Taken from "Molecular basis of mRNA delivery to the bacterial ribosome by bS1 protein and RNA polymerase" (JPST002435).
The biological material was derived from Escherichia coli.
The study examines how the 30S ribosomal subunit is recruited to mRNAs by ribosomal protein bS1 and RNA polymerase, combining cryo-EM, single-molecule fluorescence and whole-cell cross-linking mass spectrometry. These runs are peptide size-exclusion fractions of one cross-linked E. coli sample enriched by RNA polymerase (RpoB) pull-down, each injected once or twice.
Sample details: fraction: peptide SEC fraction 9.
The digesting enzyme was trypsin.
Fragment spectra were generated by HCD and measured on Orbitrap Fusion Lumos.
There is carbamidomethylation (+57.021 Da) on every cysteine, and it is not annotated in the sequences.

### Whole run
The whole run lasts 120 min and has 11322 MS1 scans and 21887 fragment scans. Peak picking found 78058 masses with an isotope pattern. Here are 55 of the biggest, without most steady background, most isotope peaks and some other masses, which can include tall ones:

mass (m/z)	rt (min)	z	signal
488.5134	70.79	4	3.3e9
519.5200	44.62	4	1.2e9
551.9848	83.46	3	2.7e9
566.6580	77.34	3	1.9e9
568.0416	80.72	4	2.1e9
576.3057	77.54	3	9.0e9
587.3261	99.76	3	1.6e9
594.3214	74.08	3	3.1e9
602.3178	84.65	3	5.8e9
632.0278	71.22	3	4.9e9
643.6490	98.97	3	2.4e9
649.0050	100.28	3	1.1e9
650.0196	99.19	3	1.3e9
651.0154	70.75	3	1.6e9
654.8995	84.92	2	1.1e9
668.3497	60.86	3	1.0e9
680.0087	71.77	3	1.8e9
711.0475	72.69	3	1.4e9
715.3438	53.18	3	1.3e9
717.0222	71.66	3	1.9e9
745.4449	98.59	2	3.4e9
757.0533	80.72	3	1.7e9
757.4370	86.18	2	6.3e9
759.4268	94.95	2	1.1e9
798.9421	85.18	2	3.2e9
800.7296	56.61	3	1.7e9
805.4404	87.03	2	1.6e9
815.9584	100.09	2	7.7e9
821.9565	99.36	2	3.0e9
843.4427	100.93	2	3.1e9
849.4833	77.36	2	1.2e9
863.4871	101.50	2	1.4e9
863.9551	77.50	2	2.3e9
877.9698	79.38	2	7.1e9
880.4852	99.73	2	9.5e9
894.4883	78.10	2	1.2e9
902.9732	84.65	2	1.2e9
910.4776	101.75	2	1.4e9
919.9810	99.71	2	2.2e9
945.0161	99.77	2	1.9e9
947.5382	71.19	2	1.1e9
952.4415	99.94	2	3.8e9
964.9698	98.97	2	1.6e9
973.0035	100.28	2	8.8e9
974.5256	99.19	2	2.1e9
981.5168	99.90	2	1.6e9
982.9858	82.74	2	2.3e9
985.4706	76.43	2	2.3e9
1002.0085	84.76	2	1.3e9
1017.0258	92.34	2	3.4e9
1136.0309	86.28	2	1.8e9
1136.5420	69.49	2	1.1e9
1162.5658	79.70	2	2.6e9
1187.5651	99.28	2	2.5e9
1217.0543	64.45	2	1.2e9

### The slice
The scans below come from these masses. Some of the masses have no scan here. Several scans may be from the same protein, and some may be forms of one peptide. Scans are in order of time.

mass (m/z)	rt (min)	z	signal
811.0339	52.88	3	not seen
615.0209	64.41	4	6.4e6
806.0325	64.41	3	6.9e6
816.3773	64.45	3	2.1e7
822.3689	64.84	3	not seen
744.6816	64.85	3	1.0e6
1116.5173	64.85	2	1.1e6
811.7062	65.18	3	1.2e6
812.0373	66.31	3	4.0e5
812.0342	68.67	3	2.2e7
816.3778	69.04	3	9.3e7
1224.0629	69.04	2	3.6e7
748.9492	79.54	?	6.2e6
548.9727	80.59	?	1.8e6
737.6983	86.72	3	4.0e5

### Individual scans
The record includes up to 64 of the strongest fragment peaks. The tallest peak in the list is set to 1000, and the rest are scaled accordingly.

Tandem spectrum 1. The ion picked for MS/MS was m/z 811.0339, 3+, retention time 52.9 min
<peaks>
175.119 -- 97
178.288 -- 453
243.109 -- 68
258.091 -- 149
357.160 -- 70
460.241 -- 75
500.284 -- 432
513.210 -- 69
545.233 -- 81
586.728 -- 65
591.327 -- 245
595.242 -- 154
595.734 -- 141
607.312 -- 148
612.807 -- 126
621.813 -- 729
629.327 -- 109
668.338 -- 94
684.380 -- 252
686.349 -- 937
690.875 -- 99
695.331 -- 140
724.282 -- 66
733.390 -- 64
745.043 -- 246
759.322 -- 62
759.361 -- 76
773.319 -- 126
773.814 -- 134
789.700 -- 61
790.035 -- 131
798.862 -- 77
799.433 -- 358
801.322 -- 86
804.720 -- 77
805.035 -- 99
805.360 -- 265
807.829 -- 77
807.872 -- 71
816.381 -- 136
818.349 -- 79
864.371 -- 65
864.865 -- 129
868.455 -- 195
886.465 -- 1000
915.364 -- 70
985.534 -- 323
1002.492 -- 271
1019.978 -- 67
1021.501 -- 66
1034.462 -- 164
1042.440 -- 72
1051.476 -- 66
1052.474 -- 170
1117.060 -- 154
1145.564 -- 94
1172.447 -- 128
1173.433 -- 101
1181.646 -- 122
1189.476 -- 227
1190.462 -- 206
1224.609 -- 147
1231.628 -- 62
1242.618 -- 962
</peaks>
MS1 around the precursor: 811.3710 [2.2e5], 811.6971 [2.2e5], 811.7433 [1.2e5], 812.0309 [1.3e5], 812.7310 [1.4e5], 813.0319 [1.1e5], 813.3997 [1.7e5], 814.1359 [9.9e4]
Shortlist: no peptide assigned

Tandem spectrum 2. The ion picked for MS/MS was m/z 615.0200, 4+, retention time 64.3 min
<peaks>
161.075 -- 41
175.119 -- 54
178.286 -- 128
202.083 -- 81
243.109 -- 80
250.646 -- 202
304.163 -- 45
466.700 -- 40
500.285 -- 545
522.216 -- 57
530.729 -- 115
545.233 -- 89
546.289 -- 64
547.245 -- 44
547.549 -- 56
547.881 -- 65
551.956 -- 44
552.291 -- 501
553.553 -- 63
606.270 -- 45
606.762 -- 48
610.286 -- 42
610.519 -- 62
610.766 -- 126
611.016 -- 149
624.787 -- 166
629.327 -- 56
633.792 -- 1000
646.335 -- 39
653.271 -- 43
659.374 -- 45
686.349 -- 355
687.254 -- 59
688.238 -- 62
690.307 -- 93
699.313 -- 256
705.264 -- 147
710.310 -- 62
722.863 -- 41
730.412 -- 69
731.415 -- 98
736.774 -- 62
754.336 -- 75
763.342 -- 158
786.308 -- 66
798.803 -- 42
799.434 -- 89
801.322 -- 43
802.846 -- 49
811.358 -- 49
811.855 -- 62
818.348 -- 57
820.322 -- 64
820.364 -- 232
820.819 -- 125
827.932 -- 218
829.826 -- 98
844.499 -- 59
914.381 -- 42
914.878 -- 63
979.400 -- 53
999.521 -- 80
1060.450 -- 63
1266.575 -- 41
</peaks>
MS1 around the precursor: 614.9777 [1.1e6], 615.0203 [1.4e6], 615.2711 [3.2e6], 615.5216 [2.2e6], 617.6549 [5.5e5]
Shortlist: not identified

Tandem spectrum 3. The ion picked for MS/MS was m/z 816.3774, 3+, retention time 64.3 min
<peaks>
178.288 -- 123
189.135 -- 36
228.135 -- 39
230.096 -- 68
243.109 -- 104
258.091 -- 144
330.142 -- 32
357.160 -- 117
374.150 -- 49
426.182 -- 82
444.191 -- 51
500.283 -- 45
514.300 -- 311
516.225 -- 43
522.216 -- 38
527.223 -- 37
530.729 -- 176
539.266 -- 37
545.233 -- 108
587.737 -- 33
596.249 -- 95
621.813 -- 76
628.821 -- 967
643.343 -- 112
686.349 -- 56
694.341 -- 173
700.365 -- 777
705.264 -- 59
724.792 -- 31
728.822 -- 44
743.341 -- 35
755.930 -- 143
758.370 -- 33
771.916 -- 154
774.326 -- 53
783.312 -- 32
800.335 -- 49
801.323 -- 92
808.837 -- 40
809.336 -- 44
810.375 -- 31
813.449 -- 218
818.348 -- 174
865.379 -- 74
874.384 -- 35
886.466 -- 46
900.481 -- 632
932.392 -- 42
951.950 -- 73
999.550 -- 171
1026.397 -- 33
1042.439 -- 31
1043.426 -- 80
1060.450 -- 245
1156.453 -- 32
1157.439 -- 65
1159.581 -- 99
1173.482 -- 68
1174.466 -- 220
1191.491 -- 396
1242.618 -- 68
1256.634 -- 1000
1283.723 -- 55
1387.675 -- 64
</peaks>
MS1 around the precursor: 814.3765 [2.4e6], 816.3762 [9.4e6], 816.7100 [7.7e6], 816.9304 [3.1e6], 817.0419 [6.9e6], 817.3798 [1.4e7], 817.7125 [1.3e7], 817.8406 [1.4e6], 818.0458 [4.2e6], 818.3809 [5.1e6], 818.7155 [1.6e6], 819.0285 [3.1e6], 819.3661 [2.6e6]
Shortlist:
#1 SNQNTCINQMPCVSLGEPVE(+14.02)R, 0.50
#2 SNQNTCINQMPCVSLGEPVER(+14.02), 0.30
#3 SNQNTCINQMPCVSLGE(+14.02)PVER, 0.10
From: DNA-directed RNA polymerase subunit beta (rpoB, P0A8V4)
Ion assignments, taking the likeliest candidate: 514.300: y4+ | 643.343: y5+ | 700.365: y6+ | 813.449: y7+ | 900.481: y8+ | 999.550: y9+ | 500.283: y9++ | 1159.581: y10+ | 1256.634: y11+ | 628.821: y11++ | 1387.675: y12+ | 694.341: y12++ | 758.370: y13++ | 951.950: y16++ | 330.142: b3+ | 545.233: b5+ | 705.264: b6+ | 818.348: b7+ | 932.392: b8+ | 1060.450: b9+ | 1191.491: b10+ | 527.223: b5-H2O+ | 800.335: b7-H2O+ | 801.323: b7-NH3+ | 1042.439: b9-H2O+ | 1043.426: b9-NH3+ | 1173.482: b10-H2O+ | 1174.466: b10-NH3+ | 810.375: parent-H2O+++ | 228.135: int. IN | 230.096: int. PC-CO | 243.109: int. NQ | 258.091: int. PC | 357.160: int. QMP | 374.150: int. NQM | 444.191: int. PCVS | 516.225: int. CINQ

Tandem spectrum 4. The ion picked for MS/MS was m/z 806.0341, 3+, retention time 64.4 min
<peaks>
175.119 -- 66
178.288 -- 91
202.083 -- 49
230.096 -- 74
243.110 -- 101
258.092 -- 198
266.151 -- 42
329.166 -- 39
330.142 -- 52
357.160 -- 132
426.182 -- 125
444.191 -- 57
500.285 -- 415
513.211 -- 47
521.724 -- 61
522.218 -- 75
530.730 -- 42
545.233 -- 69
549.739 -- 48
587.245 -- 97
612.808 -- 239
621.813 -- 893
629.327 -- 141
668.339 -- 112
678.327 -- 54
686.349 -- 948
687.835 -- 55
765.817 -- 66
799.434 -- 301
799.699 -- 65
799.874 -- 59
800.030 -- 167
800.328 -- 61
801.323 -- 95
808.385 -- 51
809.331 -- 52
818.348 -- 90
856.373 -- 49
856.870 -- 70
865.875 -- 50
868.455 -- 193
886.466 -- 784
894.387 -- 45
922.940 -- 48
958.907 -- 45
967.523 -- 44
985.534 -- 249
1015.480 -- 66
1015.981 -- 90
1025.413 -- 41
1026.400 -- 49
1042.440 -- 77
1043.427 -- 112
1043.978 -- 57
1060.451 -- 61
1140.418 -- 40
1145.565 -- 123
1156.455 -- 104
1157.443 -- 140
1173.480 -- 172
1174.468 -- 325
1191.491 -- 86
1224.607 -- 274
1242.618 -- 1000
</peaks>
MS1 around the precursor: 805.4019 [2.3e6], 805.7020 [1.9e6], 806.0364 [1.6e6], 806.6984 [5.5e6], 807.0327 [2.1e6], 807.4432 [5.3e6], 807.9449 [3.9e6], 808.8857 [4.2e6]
Shortlist:
#1 SNQNTCIN(-17.03)QMPCVSLGEPVER, 0.55
#2 SNQNTCINQ(-17.03)MPCVSLGEPVER, 0.20
From: DNA-directed RNA polymerase subunit beta (rpoB, P0A8V4), if the peptide is right
Ion assignments, taking the likeliest candidate: 175.119: y1+ | 500.285: y4+ | 629.327: y5+ | 686.349: y6+ | 799.434: y7+ | 886.466: y8+ | 985.534: y9+ | 1145.565: y10+ | 1242.618: y11+ | 621.813: y11++ | 799.874: y14++ | 1043.978: y18++ | 202.083: b2+ | 330.142: b3+ | 545.233: b5+ | 818.348: b7+ | 1043.427: b9+ | 1174.468: b10+ | 668.339: y6-H2O+ | 868.455: y8-H2O+ | 967.523: y9-H2O+ | 1224.607: y11-H2O+ | 612.808: y11-H2O++ | 678.327: y12-H2O++ | 801.323: b7-NH3+ | 1025.413: b9-H2O+ | 1026.400: b9-NH3+ | 1156.455: b10-H2O+ | 1157.443: b10-NH3+ | 800.030: parent-H2O+++ | 230.096: int. PC-CO | 243.110: int. NQ | 258.092: int. PC | 357.160: int. QMP | 444.191: int. PCVS

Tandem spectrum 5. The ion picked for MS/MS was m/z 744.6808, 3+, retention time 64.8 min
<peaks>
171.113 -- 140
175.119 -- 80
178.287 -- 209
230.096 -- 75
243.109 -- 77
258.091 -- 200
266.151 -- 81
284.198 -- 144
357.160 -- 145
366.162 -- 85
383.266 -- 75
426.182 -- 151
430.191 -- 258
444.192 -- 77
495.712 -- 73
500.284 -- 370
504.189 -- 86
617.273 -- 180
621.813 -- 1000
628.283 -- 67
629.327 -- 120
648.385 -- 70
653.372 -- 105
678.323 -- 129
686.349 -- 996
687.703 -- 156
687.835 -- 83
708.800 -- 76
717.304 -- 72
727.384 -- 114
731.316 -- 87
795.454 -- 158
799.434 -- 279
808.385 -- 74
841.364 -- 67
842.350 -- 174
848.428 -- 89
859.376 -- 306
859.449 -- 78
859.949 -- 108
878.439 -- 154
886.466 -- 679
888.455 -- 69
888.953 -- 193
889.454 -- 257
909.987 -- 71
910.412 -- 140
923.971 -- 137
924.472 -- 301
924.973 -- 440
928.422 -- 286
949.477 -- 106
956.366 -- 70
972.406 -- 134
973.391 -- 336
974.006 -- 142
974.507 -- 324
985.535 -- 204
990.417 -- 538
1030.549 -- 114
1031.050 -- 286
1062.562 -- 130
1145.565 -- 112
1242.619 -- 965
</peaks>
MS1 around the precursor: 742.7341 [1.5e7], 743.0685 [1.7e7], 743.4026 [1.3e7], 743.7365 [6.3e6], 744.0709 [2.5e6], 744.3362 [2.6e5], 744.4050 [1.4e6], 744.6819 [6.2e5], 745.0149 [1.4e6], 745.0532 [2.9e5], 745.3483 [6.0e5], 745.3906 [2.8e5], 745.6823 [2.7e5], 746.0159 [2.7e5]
Shortlist:
#1 QNTCINQMPCVSLGEPVER, 0.99
From: DNA-directed RNA polymerase subunit beta (rpoB, P0A8V4)
Ion assignments: 175.119: y1+ | 500.284: y4+ | 629.327: y5+ | 686.349: y6+ | 799.434: y7+ | 886.466: y8+ | 985.535: y9+ | 1145.565: y10+ | 1242.619: y11+ | 621.813: y11++ | 808.385: y14++ | 243.109: b2+ | 504.189: b4+ | 617.273: b5+ | 731.316: b6+ | 859.376: b7+ | 990.417: b8+ | 678.323: y12-H2O++ | 841.364: b7-H2O+ | 842.350: b7-NH3+ | 972.406: b8-H2O+ | 973.391: b8-NH3+ | 171.113: int. LG | 230.096: int. PC-CO | 258.091: int. PC | 357.160: int. QMP | 444.192: int. PCVS

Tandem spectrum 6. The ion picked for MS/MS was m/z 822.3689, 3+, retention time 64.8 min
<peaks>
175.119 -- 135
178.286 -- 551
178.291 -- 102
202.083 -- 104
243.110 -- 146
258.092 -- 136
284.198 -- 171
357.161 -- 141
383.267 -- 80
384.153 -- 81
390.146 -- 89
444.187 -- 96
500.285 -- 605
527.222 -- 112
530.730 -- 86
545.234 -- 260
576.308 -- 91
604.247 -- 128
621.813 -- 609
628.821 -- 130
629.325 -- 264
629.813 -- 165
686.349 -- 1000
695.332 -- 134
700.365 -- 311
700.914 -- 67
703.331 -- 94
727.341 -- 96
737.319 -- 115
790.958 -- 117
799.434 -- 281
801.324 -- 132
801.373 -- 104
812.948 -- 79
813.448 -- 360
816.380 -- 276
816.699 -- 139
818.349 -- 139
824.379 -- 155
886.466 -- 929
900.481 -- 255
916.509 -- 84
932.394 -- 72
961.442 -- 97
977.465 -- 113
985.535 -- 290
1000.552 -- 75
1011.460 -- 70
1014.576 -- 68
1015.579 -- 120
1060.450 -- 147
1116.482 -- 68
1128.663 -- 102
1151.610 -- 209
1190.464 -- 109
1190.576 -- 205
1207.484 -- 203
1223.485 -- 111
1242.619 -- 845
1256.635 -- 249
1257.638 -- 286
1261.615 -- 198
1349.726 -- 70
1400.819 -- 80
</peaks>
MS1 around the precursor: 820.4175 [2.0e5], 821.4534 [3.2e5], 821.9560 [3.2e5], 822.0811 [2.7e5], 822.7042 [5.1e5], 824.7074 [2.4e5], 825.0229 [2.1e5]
Relative to scan 5, the neutral mass is about 233.06 Da heavier. The peaks in common include scan 5's y4+, y5+, y6+, y7+, y8+, y9+, y11+ and y11++. Shifted by that mass: scan 5's b8+ to 1223.485 (b10+ here).
Shortlist:
#1 SNQNTCINQM(+31.99)PCVSLGEPVER, 0.90
From: DNA-directed RNA polymerase subunit beta (rpoB, P0A8V4)
Ion assignments: 175.119: y1+ | 500.285: y4+ | 629.325: y5+ | 686.349: y6+ | 799.434: y7+ | 886.466: y8+ | 985.535: y9+ | 1242.619: y11+ | 621.813: y11++ | 703.331: y12++ | 824.379: y14++ | 1011.460: y17++ | 202.083: b2+ | 444.187: b4+ | 545.234: b5+ | 818.349: b7+ | 932.394: b8+ | 1060.450: b9+ | 1223.485: b10+ | 527.222: b5-H2O+ | 801.324: b7-NH3+ | 816.699: parent-NH3+++ | 243.110: int. NQ | 258.092: int. PC | 357.161: int. PCV

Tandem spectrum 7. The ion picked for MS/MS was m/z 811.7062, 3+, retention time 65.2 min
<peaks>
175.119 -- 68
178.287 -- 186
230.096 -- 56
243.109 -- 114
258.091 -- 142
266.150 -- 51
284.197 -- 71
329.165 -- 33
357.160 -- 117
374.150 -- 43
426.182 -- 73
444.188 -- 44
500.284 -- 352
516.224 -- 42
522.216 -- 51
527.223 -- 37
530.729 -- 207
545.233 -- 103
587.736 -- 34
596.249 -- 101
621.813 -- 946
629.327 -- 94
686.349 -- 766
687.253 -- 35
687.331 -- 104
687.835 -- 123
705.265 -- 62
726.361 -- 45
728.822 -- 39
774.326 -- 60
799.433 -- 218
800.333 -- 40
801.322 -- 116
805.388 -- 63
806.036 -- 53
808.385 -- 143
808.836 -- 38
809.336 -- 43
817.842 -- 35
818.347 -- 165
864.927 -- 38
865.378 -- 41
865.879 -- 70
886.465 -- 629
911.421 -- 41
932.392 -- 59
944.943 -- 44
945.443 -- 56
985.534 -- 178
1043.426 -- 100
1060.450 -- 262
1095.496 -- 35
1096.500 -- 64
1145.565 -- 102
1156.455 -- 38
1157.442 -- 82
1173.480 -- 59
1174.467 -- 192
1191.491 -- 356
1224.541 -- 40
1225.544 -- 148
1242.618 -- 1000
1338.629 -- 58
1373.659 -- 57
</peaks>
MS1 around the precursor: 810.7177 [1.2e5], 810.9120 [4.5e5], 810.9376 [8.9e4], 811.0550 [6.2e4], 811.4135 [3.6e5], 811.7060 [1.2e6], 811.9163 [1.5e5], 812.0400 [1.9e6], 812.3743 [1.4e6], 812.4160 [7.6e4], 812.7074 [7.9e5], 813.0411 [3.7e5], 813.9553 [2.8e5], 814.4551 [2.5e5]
Compared with scan 6, this peptide measures about 31.99 Da lighter. Recurring here: that scan's y4+, y5+, y6+, y7+, y8+, y9+, y11+ and y11++. Moved by the same mass, divided by the ion's charge: scan 6's b10+ to 1191.491, y12++ to 687.331, y14++ to 808.385.
Shortlist:
#1 SNQNTCINQMPCVSLGEPVER, 0.99
From: DNA-directed RNA polymerase subunit beta (rpoB, P0A8V4)
Ion assignments: 175.119: y1+ | 500.284: y4+ | 629.327: y5+ | 686.349: y6+ | 799.433: y7+ | 886.465: y8+ | 985.534: y9+ | 1145.565: y10+ | 1242.618: y11+ | 621.813: y11++ | 1373.659: y12+ | 687.331: y12++ | 808.385: y14++ | 864.927: y15++ | 944.943: y16++ | 444.188: b4+ | 545.233: b5+ | 705.265: b6+ | 818.347: b7+ | 932.392: b8+ | 1060.450: b9+ | 1191.491: b10+ | 527.223: b5-H2O+ | 687.253: b6-H2O+ | 800.333: b7-H2O+ | 801.322: b7-NH3+ | 1043.426: b9-NH3+ | 1173.480: b10-H2O+ | 1174.467: b10-NH3+ | 806.036: parent-NH3+++ | 230.096: int. PC-CO | 243.109: int. NQ | 258.091: int. PC | 357.160: int. QMP | 374.150: int. NQM | 516.224: int. CINQ | 687.835: y12++ isotope | 945.443: y16++ isotope

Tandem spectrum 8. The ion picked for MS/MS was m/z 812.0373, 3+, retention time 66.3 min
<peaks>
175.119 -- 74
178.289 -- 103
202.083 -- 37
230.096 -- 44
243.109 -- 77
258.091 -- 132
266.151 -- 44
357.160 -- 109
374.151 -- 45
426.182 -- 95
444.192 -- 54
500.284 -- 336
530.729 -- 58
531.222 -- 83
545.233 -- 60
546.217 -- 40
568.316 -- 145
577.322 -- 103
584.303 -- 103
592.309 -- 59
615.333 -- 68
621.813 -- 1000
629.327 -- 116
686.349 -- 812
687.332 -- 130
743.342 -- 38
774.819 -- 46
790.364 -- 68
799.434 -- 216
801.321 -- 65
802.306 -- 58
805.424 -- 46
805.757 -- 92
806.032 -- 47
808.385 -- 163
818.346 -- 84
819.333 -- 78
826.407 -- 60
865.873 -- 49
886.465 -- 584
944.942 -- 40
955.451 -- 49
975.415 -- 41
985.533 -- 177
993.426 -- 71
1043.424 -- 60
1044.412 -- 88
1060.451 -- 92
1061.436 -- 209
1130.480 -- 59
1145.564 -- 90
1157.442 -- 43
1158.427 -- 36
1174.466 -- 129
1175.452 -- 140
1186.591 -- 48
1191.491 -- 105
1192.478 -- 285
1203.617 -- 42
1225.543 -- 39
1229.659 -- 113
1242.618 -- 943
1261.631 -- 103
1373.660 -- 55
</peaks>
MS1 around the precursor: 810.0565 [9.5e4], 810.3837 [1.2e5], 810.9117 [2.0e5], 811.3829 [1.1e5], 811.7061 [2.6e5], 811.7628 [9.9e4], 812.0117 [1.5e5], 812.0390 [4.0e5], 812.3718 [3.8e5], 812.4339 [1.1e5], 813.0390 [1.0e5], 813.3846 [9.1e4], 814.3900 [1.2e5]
Shortlist:
#1 SNQN(+0.98)TCINQMPCVSLGEPVER, 0.45
#2 SN(+0.98)QNTCINQMPCVSLGEPVER, 0.35
#3 SNQ(+0.98)NTCINQMPCVSLGEPVER, 0.15
From: DNA-directed RNA polymerase subunit beta (rpoB, P0A8V4)
Ion assignments, taking the likeliest candidate: 175.119: y1+ | 500.284: y4+ | 629.327: y5+ | 686.349: y6+ | 799.434: y7+ | 886.465: y8+ | 985.533: y9+ | 1145.564: y10+ | 1242.618: y11+ | 621.813: y11++ | 1373.660: y12+ | 687.332: y12++ | 808.385: y14++ | 944.942: y16++ | 202.083: b2+ | 546.217: b5+ | 819.333: b7+ | 1061.436: b9+ | 1192.478: b10+ | 801.321: b7-H2O+ | 802.306: b7-NH3+ | 1043.424: b9-H2O+ | 1044.412: b9-NH3+ | 1174.466: b10-H2O+ | 1175.452: b10-NH3+ | 806.032: parent-H2O+++ | 230.096: int. PC-CO | 243.109: int. NQ | 258.091: int. PC | 357.160: int. QMP | 374.151: int. NQM | 444.192: int. PCVS

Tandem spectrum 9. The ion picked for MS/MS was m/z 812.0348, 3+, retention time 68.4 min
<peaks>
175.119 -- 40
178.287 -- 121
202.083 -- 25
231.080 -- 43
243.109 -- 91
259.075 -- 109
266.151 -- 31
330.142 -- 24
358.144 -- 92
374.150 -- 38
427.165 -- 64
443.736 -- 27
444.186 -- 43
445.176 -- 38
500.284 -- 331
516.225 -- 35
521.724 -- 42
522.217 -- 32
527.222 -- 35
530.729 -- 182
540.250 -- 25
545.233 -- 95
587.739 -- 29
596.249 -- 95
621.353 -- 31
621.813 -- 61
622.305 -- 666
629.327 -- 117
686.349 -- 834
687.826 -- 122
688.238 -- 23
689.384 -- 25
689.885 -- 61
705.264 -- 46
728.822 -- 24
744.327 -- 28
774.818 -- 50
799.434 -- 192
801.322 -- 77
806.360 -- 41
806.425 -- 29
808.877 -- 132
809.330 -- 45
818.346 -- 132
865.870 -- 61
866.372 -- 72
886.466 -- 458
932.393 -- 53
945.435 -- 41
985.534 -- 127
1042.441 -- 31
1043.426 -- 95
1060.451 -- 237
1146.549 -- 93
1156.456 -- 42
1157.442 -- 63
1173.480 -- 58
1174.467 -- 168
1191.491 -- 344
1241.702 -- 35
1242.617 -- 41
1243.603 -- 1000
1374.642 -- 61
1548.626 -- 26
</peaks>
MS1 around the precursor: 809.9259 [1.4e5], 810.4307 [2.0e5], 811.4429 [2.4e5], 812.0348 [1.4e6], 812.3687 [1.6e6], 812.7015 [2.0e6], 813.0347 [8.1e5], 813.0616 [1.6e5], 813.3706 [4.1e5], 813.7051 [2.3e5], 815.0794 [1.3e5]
Shortlist: no confident match

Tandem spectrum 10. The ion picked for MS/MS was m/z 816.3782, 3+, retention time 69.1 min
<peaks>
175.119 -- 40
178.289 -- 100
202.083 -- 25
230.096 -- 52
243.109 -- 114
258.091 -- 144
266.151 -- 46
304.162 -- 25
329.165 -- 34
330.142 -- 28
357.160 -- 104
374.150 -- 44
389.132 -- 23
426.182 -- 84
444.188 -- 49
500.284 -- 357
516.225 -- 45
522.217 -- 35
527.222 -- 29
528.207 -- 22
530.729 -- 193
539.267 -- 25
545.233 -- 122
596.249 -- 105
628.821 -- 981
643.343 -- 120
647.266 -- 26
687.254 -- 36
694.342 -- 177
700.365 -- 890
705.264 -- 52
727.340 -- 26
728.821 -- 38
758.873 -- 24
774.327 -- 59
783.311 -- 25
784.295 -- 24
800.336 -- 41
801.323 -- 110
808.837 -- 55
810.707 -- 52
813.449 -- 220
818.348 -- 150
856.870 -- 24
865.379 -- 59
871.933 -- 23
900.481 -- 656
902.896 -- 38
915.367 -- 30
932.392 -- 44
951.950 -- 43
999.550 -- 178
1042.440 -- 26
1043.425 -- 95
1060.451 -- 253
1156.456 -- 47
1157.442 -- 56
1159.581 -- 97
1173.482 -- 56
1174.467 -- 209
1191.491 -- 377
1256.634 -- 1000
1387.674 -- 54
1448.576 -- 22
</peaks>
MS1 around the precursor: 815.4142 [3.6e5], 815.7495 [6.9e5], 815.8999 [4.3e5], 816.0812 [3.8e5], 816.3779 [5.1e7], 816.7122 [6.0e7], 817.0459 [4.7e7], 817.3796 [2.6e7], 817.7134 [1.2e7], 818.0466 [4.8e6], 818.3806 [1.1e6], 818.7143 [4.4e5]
Relative to scan 7, this peptide measures about 14.02 Da heavier. The peaks in common include scan 7's b5+, b6+, b7+, b8+, b9+, b10+, y1+ and y4+. Moved by the same mass: scan 7's y5+ to 643.343, y6+ to 700.365, y7+ to 813.449, y8+ to 900.481, y9+ to 999.550.
Shortlist:
#1 SNQNTCINQMPCVSLGE(+14.02)PVER, 0.90
From: DNA-directed RNA polymerase subunit beta (rpoB, P0A8V4)
Ion assignments: 175.119: y1+ | 304.162: y2+ | 500.284: y4+ | 643.343: y5+ | 700.365: y6+ | 813.449: y7+ | 900.481: y8+ | 999.550: y9+ | 1159.581: y10+ | 1256.634: y11+ | 628.821: y11++ | 1387.674: y12+ | 694.342: y12++ | 871.933: y15++ | 951.950: y16++ | 202.083: b2+ | 330.142: b3+ | 444.188: b4+ | 545.233: b5+ | 705.264: b6+ | 818.348: b7+ | 932.392: b8+ | 1060.451: b9+ | 1191.491: b10+ | 1448.576: b12+ | 527.222: b5-H2O+ | 528.207: b5-NH3+ | 687.254: b6-H2O+ | 800.336: b7-H2O+ | 801.323: b7-NH3+ | 915.367: b8-NH3+ | 1042.440: b9-H2O+ | 1043.425: b9-NH3+ | 1173.482: b10-H2O+ | 1174.467: b10-NH3+ | 810.707: parent-NH3+++ | 230.096: int. PC-CO | 243.109: int. NQ | 258.091: int. PC | 357.160: int. QMP | 374.150: int. NQM | 389.132: int. MPC | 516.225: int. CINQ

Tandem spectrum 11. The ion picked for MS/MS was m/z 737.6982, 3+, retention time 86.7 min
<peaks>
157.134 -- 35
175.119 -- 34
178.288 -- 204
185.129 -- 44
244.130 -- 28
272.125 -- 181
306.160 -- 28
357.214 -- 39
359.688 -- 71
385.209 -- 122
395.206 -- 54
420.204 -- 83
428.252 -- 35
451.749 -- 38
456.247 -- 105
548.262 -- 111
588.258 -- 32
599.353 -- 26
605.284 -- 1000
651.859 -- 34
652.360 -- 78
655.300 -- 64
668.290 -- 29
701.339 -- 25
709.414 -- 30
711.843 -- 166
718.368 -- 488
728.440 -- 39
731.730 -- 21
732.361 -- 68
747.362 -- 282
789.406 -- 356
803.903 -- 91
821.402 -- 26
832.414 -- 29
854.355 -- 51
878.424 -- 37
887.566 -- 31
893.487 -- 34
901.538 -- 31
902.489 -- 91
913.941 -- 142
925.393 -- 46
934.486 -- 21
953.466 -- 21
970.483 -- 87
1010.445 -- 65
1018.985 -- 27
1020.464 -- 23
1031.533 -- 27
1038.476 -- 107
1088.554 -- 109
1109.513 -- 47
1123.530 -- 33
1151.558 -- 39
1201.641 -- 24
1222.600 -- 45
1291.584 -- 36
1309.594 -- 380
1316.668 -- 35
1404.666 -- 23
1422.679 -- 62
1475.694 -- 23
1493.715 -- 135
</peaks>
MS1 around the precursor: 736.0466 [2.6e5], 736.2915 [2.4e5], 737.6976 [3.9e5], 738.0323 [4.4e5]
Shortlist:
#1 GDVLADGPST(-18.01)DLGELALGQNMR, 0.30
#2 GDVLAD(-18.01)GPSTDLGELALGQNMR, 0.30
#3 GDVLADGPS(-18.01)TDLGELALGQNMR, 0.20
From: DNA-directed RNA polymerase subunit beta (rpoB, P0A8V4)
Ion assignments, taking the likeliest candidate: 175.119: y1+ | 306.160: y2+ | 420.204: y3+ | 548.262: y4+ | 605.284: y5+ | 718.368: y6+ | 359.688: y6++ | 789.406: y7+ | 395.206: y7++ | 902.489: y8+ | 451.749: y8++ | 1031.533: y9+ | 1088.554: y10+ | 1201.641: y11+ | 1316.668: y12+ | 878.424: y17++ | 913.941: y18++ | 970.483: y19++ | 272.125: b3+ | 385.209: b4+ | 456.247: b5+ | 1010.445: b11+ | 1123.530: b12+ | 1309.594: b14+ | 1422.679: b15+ | 1493.715: b16+ | 588.258: y5-NH3+ | 701.339: y6-NH3+ | 1291.584: b14-H2O+ | 1404.666: b15-H2O+ | 1475.694: b16-H2O+ | 244.130: a3+ | 357.214: a4+ | 428.252: a5+ | 157.134: int. LA-CO | 185.129: int. LA

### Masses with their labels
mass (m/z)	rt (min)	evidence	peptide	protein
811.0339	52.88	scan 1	unknown	-
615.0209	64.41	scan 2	unknown	-
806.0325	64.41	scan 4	SNQNTCIN(-17.03)QMPCVSLGEPVER (uncertain)	rpoB, if the peptide is right
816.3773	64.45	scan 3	SNQNTCINQMPCVSLGEPVE(+14.02)R (site uncertain)	rpoB
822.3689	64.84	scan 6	SNQNTCINQM(+31.99)PCVSLGEPVER	rpoB
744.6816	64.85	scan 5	QNTCINQMPCVSLGEPVER	rpoB
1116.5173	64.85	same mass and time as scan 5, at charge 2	QNTCINQMPCVSLGEPVER	rpoB
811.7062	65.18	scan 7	SNQNTCINQMPCVSLGEPVER	rpoB
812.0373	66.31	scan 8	SNQN(+0.98)TCINQMPCVSLGEPVER (site uncertain)	rpoB
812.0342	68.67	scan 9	unknown	-
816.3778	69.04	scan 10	SNQNTCINQMPCVSLGE(+14.02)PVER	rpoB
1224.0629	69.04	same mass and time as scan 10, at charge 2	SNQNTCINQMPCVSLGE(+14.02)PVER	rpoB
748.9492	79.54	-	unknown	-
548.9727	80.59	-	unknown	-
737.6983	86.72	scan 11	GDVLADGPST(-18.01)DLGELALGQNMR (site uncertain)	rpoB

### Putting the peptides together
- Scans 3, 5, 6, 7, 8, 10 and 11: 3 peptides of DNA-directed RNA polymerase subunit beta (rpoB, P0A8V4). These scans cover residues 759-801 of its 1342 residues. Scan 4 may belong here too.